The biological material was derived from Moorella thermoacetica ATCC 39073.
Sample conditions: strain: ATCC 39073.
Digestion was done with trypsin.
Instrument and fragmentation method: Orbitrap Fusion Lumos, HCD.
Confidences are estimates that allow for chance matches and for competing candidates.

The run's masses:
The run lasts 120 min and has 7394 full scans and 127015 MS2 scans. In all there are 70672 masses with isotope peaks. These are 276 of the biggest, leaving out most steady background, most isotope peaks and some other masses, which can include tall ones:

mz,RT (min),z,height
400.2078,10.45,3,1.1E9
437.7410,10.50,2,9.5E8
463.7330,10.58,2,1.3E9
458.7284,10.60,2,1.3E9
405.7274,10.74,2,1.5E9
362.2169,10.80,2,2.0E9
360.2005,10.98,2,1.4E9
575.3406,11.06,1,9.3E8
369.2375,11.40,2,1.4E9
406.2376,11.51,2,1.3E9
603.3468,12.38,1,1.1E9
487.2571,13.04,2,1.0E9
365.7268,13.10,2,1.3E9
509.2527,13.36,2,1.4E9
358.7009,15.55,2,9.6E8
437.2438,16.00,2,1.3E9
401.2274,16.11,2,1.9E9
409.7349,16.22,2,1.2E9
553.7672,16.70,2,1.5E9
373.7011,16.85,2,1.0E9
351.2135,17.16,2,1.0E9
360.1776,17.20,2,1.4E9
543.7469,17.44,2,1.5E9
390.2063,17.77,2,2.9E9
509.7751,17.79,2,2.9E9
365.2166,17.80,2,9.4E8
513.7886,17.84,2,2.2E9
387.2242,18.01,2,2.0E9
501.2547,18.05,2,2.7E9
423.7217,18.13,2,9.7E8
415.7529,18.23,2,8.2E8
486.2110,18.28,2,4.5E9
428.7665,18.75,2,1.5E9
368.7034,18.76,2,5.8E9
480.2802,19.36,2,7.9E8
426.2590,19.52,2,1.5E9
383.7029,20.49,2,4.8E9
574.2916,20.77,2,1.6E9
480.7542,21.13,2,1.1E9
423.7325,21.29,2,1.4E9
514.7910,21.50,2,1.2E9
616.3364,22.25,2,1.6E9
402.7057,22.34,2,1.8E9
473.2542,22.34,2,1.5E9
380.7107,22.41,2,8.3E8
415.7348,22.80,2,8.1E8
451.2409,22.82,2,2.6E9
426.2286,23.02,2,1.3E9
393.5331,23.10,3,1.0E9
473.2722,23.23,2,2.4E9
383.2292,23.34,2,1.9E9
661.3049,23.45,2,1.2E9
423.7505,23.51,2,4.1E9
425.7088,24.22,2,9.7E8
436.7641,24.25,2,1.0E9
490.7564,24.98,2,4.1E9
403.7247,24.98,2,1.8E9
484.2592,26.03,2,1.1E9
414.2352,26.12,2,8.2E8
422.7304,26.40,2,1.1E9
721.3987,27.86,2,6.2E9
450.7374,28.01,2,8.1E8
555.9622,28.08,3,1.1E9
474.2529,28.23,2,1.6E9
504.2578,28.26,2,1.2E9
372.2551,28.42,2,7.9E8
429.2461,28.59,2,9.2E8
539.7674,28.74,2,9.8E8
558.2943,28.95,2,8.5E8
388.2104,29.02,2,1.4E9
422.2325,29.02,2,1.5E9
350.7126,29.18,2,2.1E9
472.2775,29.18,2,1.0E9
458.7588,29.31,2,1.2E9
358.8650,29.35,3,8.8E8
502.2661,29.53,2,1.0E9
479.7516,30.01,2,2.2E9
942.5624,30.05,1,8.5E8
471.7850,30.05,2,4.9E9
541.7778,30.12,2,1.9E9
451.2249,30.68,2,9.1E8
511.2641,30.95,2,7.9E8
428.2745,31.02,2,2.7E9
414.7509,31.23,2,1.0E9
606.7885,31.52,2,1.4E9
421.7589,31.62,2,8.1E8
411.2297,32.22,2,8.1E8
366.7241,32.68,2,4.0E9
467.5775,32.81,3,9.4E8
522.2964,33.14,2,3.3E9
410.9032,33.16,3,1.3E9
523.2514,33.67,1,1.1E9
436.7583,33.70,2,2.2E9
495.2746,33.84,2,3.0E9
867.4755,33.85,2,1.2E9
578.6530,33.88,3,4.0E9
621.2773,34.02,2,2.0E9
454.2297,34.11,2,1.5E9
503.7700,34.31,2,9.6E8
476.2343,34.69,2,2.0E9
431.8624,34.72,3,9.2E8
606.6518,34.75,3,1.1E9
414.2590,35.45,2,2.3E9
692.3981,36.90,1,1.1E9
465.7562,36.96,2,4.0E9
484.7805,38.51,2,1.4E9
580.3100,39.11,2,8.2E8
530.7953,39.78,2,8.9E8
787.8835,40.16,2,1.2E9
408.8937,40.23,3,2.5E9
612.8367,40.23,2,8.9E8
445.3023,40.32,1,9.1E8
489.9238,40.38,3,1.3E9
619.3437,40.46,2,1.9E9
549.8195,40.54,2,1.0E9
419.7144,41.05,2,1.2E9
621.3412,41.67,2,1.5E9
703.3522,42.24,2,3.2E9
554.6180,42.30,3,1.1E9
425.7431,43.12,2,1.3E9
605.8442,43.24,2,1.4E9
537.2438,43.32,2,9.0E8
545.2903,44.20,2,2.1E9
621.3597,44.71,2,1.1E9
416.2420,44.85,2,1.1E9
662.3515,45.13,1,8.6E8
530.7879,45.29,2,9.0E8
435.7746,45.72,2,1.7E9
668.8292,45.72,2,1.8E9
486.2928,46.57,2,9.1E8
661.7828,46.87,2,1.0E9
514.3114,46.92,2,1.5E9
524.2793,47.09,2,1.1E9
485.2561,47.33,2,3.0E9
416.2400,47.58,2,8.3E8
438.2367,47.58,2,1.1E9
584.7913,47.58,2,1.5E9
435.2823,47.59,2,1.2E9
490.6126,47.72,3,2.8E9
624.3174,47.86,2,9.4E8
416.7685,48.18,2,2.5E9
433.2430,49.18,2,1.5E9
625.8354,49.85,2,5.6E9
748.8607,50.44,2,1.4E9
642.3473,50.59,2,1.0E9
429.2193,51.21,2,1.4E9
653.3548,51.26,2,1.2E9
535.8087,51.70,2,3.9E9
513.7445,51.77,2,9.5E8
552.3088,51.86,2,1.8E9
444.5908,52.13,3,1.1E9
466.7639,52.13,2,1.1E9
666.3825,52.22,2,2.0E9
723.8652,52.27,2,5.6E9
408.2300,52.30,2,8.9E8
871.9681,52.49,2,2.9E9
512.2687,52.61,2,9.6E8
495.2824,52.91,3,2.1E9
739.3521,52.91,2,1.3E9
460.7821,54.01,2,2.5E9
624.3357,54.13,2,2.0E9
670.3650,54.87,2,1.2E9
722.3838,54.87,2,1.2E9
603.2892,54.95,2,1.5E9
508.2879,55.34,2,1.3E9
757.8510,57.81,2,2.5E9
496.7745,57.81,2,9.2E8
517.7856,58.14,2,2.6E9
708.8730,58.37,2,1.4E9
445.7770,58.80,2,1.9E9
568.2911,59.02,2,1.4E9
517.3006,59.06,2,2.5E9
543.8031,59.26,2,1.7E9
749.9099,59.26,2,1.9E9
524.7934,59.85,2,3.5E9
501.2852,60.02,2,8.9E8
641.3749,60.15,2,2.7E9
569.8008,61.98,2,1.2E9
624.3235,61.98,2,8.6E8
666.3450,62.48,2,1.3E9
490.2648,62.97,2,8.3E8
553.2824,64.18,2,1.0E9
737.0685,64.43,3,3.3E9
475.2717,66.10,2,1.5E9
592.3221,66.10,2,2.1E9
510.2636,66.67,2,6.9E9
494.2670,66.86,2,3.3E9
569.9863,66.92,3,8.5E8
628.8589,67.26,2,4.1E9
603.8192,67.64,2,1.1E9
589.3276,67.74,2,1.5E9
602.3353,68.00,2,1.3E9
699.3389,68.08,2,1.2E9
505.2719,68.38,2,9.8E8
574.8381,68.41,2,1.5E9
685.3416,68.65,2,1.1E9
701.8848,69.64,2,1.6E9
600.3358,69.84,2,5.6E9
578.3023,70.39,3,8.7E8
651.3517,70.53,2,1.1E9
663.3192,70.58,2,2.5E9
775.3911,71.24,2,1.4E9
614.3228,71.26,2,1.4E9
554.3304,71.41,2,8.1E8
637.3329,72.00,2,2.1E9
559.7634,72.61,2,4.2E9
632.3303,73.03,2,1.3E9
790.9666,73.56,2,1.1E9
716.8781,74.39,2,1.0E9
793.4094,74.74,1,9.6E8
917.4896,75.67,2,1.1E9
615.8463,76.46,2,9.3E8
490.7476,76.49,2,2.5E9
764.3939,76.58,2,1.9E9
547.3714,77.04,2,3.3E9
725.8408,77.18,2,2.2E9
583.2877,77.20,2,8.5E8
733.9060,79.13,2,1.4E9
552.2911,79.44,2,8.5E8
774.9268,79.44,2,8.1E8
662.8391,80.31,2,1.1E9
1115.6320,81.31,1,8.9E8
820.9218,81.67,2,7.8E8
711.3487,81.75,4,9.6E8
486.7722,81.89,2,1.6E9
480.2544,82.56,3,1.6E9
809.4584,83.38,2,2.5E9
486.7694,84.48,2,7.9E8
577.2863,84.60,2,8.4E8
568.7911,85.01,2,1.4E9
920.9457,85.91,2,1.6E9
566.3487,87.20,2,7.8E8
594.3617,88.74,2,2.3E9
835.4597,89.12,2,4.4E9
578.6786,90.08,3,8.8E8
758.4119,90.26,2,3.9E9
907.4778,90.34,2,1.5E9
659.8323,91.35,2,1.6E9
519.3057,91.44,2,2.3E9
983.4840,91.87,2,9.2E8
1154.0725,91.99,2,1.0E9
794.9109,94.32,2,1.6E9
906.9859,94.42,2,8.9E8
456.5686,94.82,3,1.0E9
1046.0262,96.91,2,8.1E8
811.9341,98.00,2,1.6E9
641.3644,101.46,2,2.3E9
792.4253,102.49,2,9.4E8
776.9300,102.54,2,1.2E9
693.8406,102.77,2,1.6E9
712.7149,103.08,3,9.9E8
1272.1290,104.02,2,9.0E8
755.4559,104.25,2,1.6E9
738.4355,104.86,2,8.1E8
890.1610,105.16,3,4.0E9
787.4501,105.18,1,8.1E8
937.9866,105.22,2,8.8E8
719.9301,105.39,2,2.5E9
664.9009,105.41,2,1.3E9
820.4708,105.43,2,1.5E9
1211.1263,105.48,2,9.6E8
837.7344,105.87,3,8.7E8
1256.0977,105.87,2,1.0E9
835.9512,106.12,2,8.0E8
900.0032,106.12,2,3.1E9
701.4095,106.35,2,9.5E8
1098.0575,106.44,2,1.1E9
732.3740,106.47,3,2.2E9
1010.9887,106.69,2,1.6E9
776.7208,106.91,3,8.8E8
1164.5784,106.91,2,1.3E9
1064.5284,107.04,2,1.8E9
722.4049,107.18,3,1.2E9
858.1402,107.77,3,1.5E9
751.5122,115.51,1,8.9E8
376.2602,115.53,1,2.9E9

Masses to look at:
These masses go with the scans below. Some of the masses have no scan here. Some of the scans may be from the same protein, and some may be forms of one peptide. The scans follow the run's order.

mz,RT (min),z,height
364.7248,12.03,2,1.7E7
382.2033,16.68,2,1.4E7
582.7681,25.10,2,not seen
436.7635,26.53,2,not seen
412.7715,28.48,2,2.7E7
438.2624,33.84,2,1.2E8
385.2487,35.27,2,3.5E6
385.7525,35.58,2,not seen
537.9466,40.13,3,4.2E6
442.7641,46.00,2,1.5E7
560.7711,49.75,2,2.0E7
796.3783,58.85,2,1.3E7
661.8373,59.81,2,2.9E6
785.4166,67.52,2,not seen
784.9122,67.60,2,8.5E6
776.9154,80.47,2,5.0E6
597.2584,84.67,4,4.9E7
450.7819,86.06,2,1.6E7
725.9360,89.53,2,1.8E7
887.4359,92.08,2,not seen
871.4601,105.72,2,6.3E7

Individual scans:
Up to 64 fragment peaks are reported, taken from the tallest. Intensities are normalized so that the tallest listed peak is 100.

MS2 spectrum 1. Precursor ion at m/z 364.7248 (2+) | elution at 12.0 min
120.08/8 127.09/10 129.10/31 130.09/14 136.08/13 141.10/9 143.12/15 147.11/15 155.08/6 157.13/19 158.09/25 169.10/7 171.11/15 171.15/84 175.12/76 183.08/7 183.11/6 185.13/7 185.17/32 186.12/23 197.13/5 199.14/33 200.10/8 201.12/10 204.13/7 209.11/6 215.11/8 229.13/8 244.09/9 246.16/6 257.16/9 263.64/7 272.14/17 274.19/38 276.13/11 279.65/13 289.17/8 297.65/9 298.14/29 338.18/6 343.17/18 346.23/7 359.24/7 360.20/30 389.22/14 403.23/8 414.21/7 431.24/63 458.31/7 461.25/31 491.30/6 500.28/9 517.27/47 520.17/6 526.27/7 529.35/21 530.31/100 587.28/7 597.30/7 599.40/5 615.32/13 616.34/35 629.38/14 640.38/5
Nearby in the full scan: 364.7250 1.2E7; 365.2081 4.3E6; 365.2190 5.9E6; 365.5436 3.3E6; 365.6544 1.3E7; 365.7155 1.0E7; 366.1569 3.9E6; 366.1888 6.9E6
Sequences that fit: {"VVVAAGGR": "99%"}
Source protein: GTPase Obg (obg, Q2RKZ8)
Identified fragments:
530.31 → y6
171.15 → a2
175.12 → y1
431.24 → y5
199.14 → b2
360.20 → y4
158.09 → y1-NH3
343.17 → y4-NH3
272.14 → y3-NH3
143.12 → int. VA-CO
171.11 → int. VA
629.38 → y7
289.17 → y3
215.11 → y2-NH3
200.10 → int. AAG
414.21 → y5-NH3

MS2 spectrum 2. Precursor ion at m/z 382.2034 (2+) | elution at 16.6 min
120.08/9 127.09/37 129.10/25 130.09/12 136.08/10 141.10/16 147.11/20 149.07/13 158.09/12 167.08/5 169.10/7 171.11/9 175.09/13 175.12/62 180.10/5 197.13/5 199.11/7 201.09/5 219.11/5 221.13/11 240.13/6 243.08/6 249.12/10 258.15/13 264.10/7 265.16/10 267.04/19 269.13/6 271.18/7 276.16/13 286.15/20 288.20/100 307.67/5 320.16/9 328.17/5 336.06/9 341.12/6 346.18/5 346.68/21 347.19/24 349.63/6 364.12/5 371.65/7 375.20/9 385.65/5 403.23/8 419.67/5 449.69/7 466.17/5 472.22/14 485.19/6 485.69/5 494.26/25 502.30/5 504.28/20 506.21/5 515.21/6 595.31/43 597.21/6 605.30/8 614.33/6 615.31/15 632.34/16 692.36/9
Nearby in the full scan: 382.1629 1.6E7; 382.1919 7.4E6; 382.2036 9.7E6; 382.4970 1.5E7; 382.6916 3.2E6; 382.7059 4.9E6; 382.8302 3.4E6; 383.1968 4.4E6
Sequences that fit: {"APTFAEK": "99%"}
Source protein: GTPase Obg (obg, Q2RKZ8)
Identified fragments:
595.31 → y5
494.26 → y4
129.10 → y1-H2O
347.19 → y3
346.68 → y6^2+
147.11 → y1
141.10 → a2
258.15 → y2-H2O
276.16 → y2
130.09 → y1-NH3
120.08 → F immonium
320.16 → int. TFA
692.36 → y6
169.10 → b2
346.18 → int. PTF
328.17 → int. PTF-H2O

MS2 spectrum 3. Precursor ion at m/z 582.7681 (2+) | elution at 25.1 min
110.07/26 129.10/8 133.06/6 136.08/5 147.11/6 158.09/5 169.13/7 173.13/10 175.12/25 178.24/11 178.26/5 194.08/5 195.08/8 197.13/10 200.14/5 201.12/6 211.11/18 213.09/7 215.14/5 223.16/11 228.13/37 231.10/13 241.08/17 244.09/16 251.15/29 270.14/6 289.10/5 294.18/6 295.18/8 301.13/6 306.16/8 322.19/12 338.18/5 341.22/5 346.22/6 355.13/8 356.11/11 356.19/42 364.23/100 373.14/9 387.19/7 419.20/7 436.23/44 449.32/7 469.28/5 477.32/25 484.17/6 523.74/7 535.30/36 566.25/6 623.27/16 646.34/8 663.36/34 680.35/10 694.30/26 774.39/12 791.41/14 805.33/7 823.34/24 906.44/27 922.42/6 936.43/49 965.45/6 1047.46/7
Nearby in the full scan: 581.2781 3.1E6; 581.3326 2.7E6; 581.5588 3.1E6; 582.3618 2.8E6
Sequences that fit: {"EEDQQVNFR": "99%"}
Source protein: Flagellar Assembly Protein A N-terminal region domain-containing protein (Moth_0394, Q2RLG1)
Identified fragments:
436.23 → y3
356.19 → int. QQV
535.30 → y4
663.36 → y5
906.44 → y7
175.12 → y1
241.08 → b2-H2O
791.41 → y6
231.10 → a2
774.39 → y6-NH3
322.19 → y2
356.11 → b3-H2O
373.14 → int. EDQ
355.13 → int. EDQ-H2O
646.34 → y5-NH3
419.20 → y3-NH3
484.17 → b4-H2O
158.09 → y1-NH3
Probably co-isolated: VQLEAGC(+57.02)QMK/2 at m/z 582.28, with y1 147.11, b2 228.13, b3 341.22, y4 566.25, y5 623.27, y6 694.30, y7 823.34, y8 936.43

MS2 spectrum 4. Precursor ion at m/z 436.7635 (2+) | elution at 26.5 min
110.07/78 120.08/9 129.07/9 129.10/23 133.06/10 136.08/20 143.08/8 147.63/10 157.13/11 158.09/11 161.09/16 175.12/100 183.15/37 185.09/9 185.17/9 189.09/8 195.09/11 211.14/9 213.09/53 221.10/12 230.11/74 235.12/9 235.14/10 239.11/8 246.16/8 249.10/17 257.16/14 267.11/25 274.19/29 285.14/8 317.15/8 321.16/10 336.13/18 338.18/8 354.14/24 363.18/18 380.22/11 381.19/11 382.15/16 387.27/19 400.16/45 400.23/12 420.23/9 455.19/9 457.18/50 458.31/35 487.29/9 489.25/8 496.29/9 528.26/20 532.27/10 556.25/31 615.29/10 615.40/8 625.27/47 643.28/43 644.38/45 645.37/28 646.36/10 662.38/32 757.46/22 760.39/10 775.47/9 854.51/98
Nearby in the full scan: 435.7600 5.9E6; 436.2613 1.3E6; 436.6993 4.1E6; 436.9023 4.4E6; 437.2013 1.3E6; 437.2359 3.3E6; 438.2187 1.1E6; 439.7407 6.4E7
Sequences that fit: {"LAETVLAR": "55%"}
Source protein: NodB homology domain-containing protein (Moth_1864, Q2RHC5), if the peptide is right
Identified fragments:
175.12 → y1
458.31 → y4
158.09 → y1-NH3
380.22 → y7^2+
157.13 → a2
246.16 → y2

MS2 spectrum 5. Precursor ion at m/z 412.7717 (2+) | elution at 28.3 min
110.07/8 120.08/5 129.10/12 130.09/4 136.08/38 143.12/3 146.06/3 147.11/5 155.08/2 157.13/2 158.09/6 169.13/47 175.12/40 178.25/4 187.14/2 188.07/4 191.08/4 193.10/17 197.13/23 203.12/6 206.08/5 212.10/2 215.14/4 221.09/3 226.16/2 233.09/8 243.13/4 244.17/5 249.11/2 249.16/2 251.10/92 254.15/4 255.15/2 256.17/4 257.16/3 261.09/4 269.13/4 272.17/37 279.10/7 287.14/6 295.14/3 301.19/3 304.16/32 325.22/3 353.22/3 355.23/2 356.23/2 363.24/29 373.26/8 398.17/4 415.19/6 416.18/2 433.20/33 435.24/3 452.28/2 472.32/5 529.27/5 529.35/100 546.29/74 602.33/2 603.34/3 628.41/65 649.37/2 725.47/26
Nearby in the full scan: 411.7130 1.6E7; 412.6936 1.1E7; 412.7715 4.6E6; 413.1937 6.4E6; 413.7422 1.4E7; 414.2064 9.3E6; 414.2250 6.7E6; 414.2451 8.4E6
Sequences that fit: {"VPVGVVVR": "99%"}
Source protein: GTPase Obg (obg, Q2RKZ8)
Identified fragments:
529.35 → y5
628.41 → y6
169.13 → a2
175.12 → y1
363.24 → y7^2+
725.47 → y7
197.13 → b2
373.26 → y3
158.09 → y1-NH3
472.32 → y4
254.15 → int. PVG
353.22 → b4
257.16 → y2-NH3
325.22 → a4
355.23 → int. VGVV
356.23 → y3-NH3
452.28 → b5

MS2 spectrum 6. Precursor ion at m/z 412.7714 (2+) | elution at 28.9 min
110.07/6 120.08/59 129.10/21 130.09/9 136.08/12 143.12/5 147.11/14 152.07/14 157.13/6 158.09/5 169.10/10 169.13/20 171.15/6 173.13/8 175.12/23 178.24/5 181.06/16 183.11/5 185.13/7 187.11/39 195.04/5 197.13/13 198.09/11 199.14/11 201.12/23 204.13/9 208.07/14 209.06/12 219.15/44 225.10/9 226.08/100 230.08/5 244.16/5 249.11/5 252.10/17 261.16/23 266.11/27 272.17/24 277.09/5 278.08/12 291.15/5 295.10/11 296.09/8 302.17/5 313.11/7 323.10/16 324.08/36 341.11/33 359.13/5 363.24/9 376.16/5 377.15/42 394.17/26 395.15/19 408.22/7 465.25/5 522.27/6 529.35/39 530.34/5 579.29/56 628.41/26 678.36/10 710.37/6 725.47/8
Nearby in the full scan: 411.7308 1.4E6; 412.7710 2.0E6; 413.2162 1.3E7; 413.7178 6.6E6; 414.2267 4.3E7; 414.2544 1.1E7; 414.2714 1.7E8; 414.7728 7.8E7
Same precursor as scan 5. Recurring here: scan 5's b2, y1, y5, y6, y7 and y7^2+.
Sequences that fit: {"VPVGVVVR": "90%"}
Source protein: GTPase Obg (obg, Q2RKZ8)
Identified fragments:
529.35 → y5
628.41 → y6
175.12 → y1
169.13 → a2
197.13 → b2
363.24 → y7^2+
725.47 → y7
158.09 → y1-NH3
Probably co-isolated: FVGGGFGGK/2 at m/z 413.22, with y1 147.11, y2 204.13, y3 261.16, y4 408.22, y5 465.25, y6 522.27, y7 579.29, y8 678.36

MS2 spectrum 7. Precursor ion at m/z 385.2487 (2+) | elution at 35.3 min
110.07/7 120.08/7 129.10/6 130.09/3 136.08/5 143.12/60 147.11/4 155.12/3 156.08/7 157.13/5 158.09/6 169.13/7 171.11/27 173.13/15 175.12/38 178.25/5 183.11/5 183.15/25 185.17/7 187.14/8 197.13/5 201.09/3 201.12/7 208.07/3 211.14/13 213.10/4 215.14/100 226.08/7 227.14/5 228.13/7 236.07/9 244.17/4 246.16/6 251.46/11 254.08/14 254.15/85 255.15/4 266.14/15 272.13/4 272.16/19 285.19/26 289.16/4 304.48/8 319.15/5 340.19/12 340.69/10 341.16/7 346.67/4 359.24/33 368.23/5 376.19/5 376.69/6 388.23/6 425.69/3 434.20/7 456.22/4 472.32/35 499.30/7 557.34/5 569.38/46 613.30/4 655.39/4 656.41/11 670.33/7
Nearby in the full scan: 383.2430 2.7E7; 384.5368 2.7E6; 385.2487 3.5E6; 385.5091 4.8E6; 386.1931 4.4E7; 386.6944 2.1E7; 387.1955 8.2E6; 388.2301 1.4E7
Sequences that fit: {"LSPLLAR": "90%"}
Source protein: Flagellar Assembly Protein A N-terminal region domain-containing protein (Moth_0394, Q2RLG1)
Identified fragments:
569.38 → y5
175.12 → y1
472.32 → y4
359.24 → y3
285.19 → y5^2+
173.13 → a2
656.41 → y6
201.12 → b2
246.16 → y2
158.09 → y1-NH3
183.11 → b2-H2O

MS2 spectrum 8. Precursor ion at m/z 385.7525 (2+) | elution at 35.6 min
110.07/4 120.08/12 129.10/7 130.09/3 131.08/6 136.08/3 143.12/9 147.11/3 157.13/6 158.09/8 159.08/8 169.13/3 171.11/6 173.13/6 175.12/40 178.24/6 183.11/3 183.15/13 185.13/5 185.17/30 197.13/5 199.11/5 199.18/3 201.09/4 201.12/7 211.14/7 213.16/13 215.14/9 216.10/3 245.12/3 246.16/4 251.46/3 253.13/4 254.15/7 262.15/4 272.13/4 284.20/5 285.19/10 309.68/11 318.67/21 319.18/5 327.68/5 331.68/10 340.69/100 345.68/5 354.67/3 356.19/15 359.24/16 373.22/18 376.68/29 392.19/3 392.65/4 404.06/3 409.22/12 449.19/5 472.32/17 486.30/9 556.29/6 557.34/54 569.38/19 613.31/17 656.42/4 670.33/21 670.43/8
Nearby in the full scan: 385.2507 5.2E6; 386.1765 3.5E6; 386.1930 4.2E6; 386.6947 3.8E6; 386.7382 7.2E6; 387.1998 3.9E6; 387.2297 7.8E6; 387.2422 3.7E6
Sequences that fit: {"LSPLLAR picked at isotope +1": "99%"}
Source protein: Flagellar Assembly Protein A N-terminal region domain-containing protein (Moth_0394, Q2RLG1)
Identified fragments:
175.12 → y1
569.38 → y5
472.32 → y4
359.24 → y3
285.19 → y5^2+
158.09 → y1-NH3
201.12 → b2
173.13 → a2
656.42 → y6
246.16 → y2
183.11 → b2-H2O

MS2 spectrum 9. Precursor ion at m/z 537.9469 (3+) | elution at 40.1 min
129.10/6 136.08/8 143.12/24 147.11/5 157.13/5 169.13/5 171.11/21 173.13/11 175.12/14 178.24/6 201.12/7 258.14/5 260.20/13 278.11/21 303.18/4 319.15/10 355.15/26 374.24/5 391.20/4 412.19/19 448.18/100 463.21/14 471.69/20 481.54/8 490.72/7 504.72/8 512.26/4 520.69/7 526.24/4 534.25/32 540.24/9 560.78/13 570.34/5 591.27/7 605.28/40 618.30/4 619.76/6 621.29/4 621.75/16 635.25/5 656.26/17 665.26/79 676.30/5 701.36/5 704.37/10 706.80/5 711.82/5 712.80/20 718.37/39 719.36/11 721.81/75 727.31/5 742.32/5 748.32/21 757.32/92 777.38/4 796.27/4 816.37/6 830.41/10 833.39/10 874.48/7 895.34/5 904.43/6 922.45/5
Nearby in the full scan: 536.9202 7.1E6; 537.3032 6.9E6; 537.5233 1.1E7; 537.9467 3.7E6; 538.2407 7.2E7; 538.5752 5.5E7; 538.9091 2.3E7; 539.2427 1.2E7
Sequences that fit: unidentified

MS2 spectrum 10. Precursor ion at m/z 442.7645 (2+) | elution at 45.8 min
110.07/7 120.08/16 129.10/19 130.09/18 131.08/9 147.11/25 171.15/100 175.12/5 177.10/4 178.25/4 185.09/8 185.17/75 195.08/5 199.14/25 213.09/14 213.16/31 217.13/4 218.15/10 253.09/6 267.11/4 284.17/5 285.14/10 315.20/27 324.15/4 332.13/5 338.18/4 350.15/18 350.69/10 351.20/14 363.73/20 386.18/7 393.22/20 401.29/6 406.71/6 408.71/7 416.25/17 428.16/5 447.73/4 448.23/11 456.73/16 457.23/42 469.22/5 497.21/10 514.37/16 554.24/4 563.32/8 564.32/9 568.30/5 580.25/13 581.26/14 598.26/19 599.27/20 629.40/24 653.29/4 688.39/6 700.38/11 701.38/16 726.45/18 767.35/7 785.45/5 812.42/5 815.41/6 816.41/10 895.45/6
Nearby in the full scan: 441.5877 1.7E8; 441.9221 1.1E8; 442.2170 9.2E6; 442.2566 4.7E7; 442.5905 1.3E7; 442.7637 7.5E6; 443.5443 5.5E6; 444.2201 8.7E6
Sequences that fit: {"SAPDLILR": "90%"}
Source protein: GTPase Obg (obg, Q2RKZ8)
Identified fragments:
315.20 → y5^2+
629.40 → y5
363.73 → y6^2+
726.45 → y6
514.37 → y4
131.08 → a2
401.29 → y3
175.12 → y1
Probably co-isolated: VVLVPDHFTPAK/3 at m/z 441.59, with y1 147.11, b2 199.14, y2 218.15, y4 416.25, y5 563.32, y6 700.38, y7 815.41

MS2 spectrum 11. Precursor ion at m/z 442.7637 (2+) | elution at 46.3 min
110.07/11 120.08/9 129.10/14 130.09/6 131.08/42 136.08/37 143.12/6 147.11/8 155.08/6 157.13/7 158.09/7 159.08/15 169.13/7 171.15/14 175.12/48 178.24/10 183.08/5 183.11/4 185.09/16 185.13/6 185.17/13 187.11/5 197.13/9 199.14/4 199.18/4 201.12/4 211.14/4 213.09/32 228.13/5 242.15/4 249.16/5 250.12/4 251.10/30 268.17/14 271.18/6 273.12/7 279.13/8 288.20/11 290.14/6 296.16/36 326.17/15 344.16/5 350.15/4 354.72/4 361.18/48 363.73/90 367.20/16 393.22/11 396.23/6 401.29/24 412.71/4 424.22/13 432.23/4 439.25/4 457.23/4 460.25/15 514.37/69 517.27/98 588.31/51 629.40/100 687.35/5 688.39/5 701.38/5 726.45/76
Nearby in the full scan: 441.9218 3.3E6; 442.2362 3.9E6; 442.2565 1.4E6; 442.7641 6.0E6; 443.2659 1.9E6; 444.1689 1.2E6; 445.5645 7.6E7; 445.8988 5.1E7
Same precursor as scan 10. The peaks in common include scan 10's y1, y3, y4, y5, y6 and y6^2+.
Sequences that fit: {"SAPDLILR": "99%"}
Source protein: GTPase Obg (obg, Q2RKZ8)
Identified fragments:
629.40 → y5
363.73 → y6^2+
726.45 → y6
514.37 → y4
175.12 → y1
131.08 → a2
213.09 → int. PD
401.29 → y3
185.09 → int. PD-CO
326.17 → int. PDL
159.08 → b2
288.20 → y2
158.09 → y1-NH3
271.18 → y2-NH3
228.13 → a3
439.25 → int. PDLI
354.72 → y6-H2O^2+

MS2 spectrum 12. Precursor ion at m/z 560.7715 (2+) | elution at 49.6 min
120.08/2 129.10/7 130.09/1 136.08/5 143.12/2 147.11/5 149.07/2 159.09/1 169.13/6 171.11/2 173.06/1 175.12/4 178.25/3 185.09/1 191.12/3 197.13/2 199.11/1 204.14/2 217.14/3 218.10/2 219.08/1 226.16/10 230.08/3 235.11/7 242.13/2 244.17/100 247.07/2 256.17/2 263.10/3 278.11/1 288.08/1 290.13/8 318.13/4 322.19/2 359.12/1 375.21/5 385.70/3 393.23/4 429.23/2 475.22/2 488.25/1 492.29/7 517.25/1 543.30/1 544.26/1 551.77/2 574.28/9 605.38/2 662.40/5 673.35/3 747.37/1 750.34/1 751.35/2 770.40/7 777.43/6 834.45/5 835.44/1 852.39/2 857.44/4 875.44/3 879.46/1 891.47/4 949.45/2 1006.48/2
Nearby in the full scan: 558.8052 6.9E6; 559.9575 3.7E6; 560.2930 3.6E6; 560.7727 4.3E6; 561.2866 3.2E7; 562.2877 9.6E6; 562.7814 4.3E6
Sequences that fit: {"GGDGGN(+0.98)GIVAFR": "99%"}
Source protein: GTPase Obg (obg, Q2RKZ8)
Identified fragments:
492.29 → y4
777.43 → y7
662.40 → y6
834.45 → y8
891.47 → y9
393.23 → y3
175.12 → y1
230.08 → b3
605.38 → y5
120.08 → F immonium
322.19 → y2
551.77 → precursor-H2O^2+

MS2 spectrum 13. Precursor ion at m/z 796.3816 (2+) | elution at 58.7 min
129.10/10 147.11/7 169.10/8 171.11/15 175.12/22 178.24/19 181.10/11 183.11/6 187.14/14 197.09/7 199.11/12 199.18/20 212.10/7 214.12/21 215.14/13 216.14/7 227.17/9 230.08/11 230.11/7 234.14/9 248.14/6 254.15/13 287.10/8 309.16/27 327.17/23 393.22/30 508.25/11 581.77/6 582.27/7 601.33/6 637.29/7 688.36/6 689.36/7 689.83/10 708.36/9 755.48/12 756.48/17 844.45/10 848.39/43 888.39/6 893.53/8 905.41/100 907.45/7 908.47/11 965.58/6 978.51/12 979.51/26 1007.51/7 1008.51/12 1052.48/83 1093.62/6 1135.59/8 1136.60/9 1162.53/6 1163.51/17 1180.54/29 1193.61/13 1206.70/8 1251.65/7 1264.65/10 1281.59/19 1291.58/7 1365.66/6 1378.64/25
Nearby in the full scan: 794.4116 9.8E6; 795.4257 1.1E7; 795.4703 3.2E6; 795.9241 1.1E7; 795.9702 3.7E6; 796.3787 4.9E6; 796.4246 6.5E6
Sequences that fit: unassigned

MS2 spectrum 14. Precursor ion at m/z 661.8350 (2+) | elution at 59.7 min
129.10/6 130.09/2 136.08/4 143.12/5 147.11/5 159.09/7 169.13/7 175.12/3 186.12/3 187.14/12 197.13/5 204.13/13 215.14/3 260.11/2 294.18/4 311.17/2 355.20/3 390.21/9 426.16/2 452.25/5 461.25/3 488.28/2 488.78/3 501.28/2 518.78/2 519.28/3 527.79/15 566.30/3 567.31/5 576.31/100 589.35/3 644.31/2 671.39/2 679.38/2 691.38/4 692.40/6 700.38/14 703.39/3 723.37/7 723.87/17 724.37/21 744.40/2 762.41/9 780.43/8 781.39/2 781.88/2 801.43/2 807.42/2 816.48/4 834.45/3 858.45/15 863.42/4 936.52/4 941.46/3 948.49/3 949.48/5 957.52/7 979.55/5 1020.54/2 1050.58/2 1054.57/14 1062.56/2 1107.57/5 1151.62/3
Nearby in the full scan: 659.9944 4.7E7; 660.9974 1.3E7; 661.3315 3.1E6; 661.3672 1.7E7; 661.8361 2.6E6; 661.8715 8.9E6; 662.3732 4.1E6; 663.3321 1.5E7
Sequences that fit: {"EEQGVTLYLDR": "90%"}
Source protein: Flagellar Assembly Protein A N-terminal region domain-containing protein (Moth_0394, Q2RLG1)
Identified fragments:
762.41 → y6-H2O
780.43 → y6
936.52 → y8
136.08 → Y immonium
175.12 → y1
566.30 → y4
679.38 → y5
426.16 → b4-H2O
Probably co-isolated: GIPPVGTPAAAWGK/2 at m/z 661.37, with y1 147.11, y2 204.13, y3 390.21, y4 461.25, y7 700.38, y8 801.43, y9 858.45, y10 957.52, y11 1054.57, y12 1151.62

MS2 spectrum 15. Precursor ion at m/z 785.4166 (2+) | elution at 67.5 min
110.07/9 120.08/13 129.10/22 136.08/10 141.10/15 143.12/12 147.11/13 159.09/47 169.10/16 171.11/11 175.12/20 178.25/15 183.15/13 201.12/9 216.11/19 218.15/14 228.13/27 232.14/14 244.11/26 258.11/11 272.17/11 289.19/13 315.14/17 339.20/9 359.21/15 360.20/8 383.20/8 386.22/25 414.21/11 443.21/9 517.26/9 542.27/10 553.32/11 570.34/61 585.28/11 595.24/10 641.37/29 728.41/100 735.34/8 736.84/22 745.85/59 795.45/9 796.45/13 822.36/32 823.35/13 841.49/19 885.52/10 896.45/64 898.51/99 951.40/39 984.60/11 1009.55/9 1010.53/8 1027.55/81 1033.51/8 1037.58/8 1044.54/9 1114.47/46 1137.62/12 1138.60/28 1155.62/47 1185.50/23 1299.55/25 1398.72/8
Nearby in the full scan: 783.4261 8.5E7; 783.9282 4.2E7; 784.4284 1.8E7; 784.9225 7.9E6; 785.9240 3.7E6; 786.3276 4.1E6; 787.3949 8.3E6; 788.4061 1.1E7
Sequences that fit: {"VAGWQEGISAPLQGR picked at isotope +1": "99%"}
Source protein: Flagellar Assembly Protein A N-terminal region domain-containing protein (Moth_0394, Q2RLG1)
Identified fragments:
728.41 → y7
898.51 → y9
1027.55 → y10
570.34 → y5
1155.62 → y11
159.09 → W immonium
641.37 → y6
1138.60 → y11-NH3
228.13 → b3
244.11 → int. GW
386.22 → a4
175.12 → y1
841.49 → y8
216.11 → int. GW-CO
315.14 → int. WQ
169.10 → int. AP
141.10 → int. AP-CO
232.14 → y2
1137.62 → y11-H2O
143.12 → a2
258.11 → int. QE
553.32 → y5-NH3
171.11 → b2
414.21 → b4
542.27 → b5
1009.55 → y10-H2O
443.21 → int. AGWQ
339.20 → int. PLQ
201.12 → int. IS
1010.53 → y10-NH3
1398.72 → y13
360.20 → y3

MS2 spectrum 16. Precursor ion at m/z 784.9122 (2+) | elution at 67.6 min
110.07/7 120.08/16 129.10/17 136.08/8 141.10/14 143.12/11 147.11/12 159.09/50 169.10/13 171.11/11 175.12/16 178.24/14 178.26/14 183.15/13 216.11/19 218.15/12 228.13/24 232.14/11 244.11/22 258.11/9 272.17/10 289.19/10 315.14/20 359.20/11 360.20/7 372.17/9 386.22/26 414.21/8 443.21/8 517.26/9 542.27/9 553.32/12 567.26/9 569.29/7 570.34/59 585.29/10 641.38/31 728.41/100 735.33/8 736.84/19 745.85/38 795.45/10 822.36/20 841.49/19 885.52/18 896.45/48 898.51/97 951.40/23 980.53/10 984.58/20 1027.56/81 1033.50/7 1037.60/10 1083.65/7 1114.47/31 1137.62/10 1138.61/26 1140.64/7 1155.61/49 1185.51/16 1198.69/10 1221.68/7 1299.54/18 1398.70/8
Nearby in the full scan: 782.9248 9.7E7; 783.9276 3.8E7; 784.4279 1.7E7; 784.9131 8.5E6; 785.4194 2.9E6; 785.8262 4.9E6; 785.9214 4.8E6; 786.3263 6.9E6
Sequences that fit: {"VAGWQEGISAPLQGR": "99%"}
Source protein: Flagellar Assembly Protein A N-terminal region domain-containing protein (Moth_0394, Q2RLG1)
Identified fragments:
728.41 → y7
898.51 → y9
1027.56 → y10
570.34 → y5
159.09 → W immonium
1155.61 → y11
641.38 → y6
386.22 → a4
1138.61 → y11-NH3
228.13 → b3
244.11 → int. GW
315.14 → int. WQ
216.11 → int. GW-CO
841.49 → y8
175.12 → y1
141.10 → int. AP-CO
169.10 → int. AP
232.14 → y2
143.12 → a2
171.11 → b2
372.17 → int. GWQ
542.27 → b5
258.11 → int. QE
443.21 → int. AGWQ
1398.70 → y13
414.21 → b4
360.20 → y3

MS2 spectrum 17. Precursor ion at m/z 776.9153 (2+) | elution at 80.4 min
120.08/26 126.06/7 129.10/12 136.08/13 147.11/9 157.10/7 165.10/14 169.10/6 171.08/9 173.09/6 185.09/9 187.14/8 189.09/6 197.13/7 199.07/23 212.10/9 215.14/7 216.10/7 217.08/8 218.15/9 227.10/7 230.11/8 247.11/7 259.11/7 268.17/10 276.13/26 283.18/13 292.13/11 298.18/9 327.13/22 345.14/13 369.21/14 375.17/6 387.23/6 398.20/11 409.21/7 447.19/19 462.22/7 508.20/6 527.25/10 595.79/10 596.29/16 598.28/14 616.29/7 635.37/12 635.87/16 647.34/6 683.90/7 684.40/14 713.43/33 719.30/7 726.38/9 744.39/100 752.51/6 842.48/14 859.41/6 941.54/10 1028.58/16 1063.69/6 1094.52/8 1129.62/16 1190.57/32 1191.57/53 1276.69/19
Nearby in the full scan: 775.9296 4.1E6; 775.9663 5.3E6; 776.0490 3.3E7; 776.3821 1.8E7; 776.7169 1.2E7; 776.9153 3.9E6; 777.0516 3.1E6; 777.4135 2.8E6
Sequences that fit: {"FQFTSVEPGTVLAR picked at isotope +1": "99%"}
Source protein: Flagellar Assembly Protein A N-terminal region domain-containing protein (Moth_0394, Q2RLG1)
Identified fragments:
713.43 → y7
276.13 → b2
120.08 → F immonium
1276.69 → y12
1028.58 → y10
1129.62 → y11
842.48 → y8
941.54 → y9
1094.52 → b10
259.11 → b2-NH3

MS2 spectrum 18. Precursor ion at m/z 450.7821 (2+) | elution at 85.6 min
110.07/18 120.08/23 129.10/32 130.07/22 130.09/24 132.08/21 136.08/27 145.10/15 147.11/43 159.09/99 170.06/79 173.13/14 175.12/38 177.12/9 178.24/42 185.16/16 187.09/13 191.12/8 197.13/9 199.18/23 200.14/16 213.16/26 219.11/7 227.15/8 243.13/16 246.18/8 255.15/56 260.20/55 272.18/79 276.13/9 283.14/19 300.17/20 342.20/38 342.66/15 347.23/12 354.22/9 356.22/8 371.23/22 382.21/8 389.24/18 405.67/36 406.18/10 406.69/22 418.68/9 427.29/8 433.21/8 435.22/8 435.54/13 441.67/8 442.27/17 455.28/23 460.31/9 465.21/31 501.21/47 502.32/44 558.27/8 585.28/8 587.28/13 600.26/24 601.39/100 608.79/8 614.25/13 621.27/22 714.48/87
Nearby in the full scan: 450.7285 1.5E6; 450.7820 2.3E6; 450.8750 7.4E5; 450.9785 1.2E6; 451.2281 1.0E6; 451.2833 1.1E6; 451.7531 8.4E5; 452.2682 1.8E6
Sequences that fit: {"WLVLELK": "99%"}
Source protein: GTPase Obg (obg, Q2RKZ8)
Identified fragments:
601.39 → y5
159.09 → W immonium
714.48 → y6
272.18 → a2
260.20 → y2
502.32 → y4
147.11 → y1
342.20 → int. VLE
129.10 → y1-H2O
130.09 → y1-NH3
455.28 → int. LVLE
371.23 → y3-H2O
300.17 → b2
389.24 → y3
442.27 → precursor-NH3^2+

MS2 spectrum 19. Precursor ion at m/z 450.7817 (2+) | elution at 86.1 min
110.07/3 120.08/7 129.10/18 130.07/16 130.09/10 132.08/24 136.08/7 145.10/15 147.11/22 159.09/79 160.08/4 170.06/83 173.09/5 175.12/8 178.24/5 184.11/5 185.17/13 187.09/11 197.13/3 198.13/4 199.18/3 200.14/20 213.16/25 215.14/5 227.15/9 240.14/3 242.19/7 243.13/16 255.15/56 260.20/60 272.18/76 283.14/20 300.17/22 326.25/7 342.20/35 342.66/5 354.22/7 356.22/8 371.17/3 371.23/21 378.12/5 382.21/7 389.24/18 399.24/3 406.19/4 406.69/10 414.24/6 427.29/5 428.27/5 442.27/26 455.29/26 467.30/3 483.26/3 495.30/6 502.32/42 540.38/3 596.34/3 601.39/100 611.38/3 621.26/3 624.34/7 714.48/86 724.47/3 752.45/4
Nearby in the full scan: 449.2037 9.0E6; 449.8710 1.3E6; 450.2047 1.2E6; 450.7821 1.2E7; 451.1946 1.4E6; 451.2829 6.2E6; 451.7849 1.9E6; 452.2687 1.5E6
Same precursor as scan 18 and at about the same time. The peaks in common include that scan's b2, y1, y2, y3, y4, y5 and y6.
Sequences that fit: {"WLVLELK": "99%"}
Source protein: GTPase Obg (obg, Q2RKZ8)
Identified fragments:
601.39 → y5
714.48 → y6
159.09 → W immonium
272.18 → a2
260.20 → y2
502.32 → y4
342.20 → int. VLE
442.27 → precursor-NH3^2+
455.29 → int. LVLE
213.16 → int. LV
300.17 → b2
147.11 → y1
371.23 → y3-H2O
389.24 → y3
129.10 → y1-H2O
243.13 → int. LE
185.17 → int. LV-CO
130.09 → y1-NH3
356.22 → int. LEL
242.19 → y2-H2O
326.25 → int. LVL
215.14 → int. LE-CO
399.24 → b3

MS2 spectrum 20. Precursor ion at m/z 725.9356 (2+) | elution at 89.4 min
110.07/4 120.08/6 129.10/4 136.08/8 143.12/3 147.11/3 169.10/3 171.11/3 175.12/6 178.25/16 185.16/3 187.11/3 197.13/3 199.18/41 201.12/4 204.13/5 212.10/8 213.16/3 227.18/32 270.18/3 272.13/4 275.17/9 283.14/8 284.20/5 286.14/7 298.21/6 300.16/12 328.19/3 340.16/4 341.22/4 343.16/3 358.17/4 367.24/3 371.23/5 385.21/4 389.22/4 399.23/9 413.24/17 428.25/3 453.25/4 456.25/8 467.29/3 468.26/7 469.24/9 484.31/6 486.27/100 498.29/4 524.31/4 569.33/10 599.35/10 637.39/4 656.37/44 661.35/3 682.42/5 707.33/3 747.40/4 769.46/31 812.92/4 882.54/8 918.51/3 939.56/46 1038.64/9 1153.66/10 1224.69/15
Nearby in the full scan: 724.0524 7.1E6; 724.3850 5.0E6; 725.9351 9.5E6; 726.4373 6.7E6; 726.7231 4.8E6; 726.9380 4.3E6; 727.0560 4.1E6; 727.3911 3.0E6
Sequences that fit: {"LLADVGLIGLPNAGK": "99%"}
Source protein: GTPase Obg (obg, Q2RKZ8)
Identified fragments:
486.27 → y5
939.56 → y10
656.37 → y7
199.18 → a2
227.18 → b2
769.46 → y8
413.24 → b4
1224.69 → y13
300.16 → int. LAD
1153.66 → y12
569.33 → b6
599.35 → y6
1038.64 → y11
469.24 → y5-NH3
399.23 → int. LADV
275.17 → y3
882.54 → y9
283.14 → int. PNA
212.10 → int. PN
286.14 → int. ADV
298.21 → b3
204.13 → y2
284.20 → int. GLI
682.42 → b7
129.10 → y1-H2O
340.16 → int. PNAG
341.22 → int. GLIG
385.21 → int. DVGL
389.22 → y4
272.13 → int. DVG
270.18 → int. VGL
143.12 → int. GL-CO
147.11 → y1
343.16 → int. ADVG
171.11 → int. GL
187.11 → y2-NH3

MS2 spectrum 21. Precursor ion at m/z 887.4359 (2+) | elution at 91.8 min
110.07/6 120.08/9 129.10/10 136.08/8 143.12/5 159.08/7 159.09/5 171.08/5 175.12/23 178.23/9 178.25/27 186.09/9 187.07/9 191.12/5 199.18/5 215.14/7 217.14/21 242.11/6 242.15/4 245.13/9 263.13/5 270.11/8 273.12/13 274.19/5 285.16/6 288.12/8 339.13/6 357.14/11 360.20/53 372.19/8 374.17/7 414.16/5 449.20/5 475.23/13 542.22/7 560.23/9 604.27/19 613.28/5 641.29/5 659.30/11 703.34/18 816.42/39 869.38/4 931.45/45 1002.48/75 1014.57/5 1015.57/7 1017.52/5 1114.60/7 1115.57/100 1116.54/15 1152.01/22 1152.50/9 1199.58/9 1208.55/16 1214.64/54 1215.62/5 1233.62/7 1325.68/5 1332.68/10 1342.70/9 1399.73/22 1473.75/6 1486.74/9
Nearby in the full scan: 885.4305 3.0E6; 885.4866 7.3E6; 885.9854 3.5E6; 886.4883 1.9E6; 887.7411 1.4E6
Sequences that fit: {"DATSGQVLADLVEDGQR": "99%"}
Source protein: GTPase Obg (obg, Q2RKZ8)
Identified fragments:
1115.57 → y10
1002.48 → y9
1214.64 → y11
360.20 → y3
931.45 → y8
816.42 → y7
175.12 → y1
1399.73 → y13
604.27 → y5
703.34 → y6
273.12 → int. SGQ
475.23 → y4
659.30 → b7
357.14 → b4-H2O
1342.70 → y12
560.23 → b6
187.07 → b2
1486.74 → y14
186.09 → int. GQ
270.11 → b3-H2O
288.12 → b3
372.19 → int. SGQV
159.08 → a2
374.17 → int. TSGQ
542.22 → b6-H2O
285.16 → int. GQV
1325.68 → y12-NH3
641.29 → b7-H2O
414.16 → b5-H2O

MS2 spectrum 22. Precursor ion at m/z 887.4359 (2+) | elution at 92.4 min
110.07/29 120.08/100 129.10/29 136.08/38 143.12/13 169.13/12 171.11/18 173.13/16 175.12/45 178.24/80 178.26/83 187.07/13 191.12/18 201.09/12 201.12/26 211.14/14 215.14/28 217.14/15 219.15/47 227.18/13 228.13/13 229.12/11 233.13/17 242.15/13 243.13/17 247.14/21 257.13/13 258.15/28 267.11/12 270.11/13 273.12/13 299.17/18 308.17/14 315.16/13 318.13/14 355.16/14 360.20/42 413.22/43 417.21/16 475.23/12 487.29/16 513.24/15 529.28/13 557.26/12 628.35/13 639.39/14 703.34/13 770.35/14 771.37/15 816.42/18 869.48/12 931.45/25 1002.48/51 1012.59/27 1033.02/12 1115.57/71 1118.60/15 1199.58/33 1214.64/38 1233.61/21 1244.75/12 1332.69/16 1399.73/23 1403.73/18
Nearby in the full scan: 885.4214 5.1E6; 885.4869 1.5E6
The same precursor as scan 21. The peaks in common include that scan's y4, y6, y7, y8, y9, y10, y11 and y13.
Sequences that fit: {"DATSGQVLADLVEDGQR": "99%"}
Source protein: GTPase Obg (obg, Q2RKZ8)
Identified fragments:
1115.57 → y10
1002.48 → y9
175.12 → y1
360.20 → y3
1214.64 → y11
931.45 → y8
1399.73 → y13
816.42 → y7
187.07 → b2
273.12 → int. SGQ
270.11 → b3-H2O
703.34 → y6
475.23 → y4

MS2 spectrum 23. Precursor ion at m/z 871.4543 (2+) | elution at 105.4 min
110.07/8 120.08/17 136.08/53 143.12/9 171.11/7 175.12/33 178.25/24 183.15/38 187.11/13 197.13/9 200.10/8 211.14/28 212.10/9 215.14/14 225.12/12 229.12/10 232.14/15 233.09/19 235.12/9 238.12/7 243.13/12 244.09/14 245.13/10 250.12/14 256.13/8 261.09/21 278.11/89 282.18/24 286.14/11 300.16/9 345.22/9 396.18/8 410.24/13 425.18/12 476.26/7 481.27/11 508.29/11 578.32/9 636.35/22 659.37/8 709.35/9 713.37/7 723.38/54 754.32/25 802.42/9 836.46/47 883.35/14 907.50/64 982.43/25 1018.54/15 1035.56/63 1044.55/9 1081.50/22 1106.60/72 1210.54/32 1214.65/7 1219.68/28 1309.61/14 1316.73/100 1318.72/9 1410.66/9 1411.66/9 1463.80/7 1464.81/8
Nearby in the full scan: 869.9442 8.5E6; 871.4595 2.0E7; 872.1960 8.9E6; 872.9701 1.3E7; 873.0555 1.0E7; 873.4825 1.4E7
Sequences that fit: unidentified
Some peaks fit a peptide that may have been co-isolated: YNFPLAQALSGAYLGR/2 at m/z 870.96, with y1 175.12, y2 232.14, b2 278.11, y3 345.22, b3 425.18, y4 508.29, y6 636.35, y7 723.38, y8 836.46, y9 907.50, b9 1018.54, y10 1035.56, y11 1106.60, y12 1219.68, y13 1316.73, y14 1463.80

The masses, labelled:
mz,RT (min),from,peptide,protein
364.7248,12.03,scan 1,VVVAAGGR,obg
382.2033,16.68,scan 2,APTFAEK,obg
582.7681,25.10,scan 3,EEDQQVNFR,Flagellar Assembly Protein A N-terminal region domain-containing protein (Q2RLG1)
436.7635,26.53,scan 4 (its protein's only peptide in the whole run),LAETVLAR (uncertain),"NodB homology domain-containing protein (Q2RHC5), if the peptide is right (rests on one peptide)"
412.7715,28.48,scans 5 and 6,VPVGVVVR,obg
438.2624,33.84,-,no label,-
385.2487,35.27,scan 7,LSPLLAR,Flagellar Assembly Protein A N-terminal region domain-containing protein (Q2RLG1)
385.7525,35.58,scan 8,LSPLLAR picked at isotope +1,Flagellar Assembly Protein A N-terminal region domain-containing protein (Q2RLG1)
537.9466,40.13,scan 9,no label,-
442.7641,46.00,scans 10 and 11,SAPDLILR,obg
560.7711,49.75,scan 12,GGDGGN(+0.98)GIVAFR,obg
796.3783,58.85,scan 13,no label,-
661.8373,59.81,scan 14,EEQGVTLYLDR,Flagellar Assembly Protein A N-terminal region domain-containing protein (Q2RLG1)
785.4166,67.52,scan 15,VAGWQEGISAPLQGR picked at isotope +1,Flagellar Assembly Protein A N-terminal region domain-containing protein (Q2RLG1)
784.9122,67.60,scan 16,VAGWQEGISAPLQGR,Flagellar Assembly Protein A N-terminal region domain-containing protein (Q2RLG1)
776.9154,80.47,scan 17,FQFTSVEPGTVLAR picked at isotope +1,Flagellar Assembly Protein A N-terminal region domain-containing protein (Q2RLG1)
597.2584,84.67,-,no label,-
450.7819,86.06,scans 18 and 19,WLVLELK,obg
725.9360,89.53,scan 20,LLADVGLIGLPNAGK,obg
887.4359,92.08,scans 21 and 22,DATSGQVLADLVEDGQR,obg
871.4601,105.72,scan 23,no label,-

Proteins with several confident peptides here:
- Scans 1, 2, 5, 6, 10, 11, 12, 18, 19, 20, 21 and 22: 8 peptides of GTPase Obg (obg, Q2RKZ8). These scans cover residues 12-23, 81-121, 136-142 and 150-171 of its 423 residues.
- Scans 3, 7, 8, 14, 15, 16 and 17: 5 peptides of Flagellar Assembly Protein A N-terminal region domain-containing protein (Moth_0394, Q2RLG1). These scans cover residues 137-145, 148-161, 306-312, 409-423 and 523-533 of its 543 residues.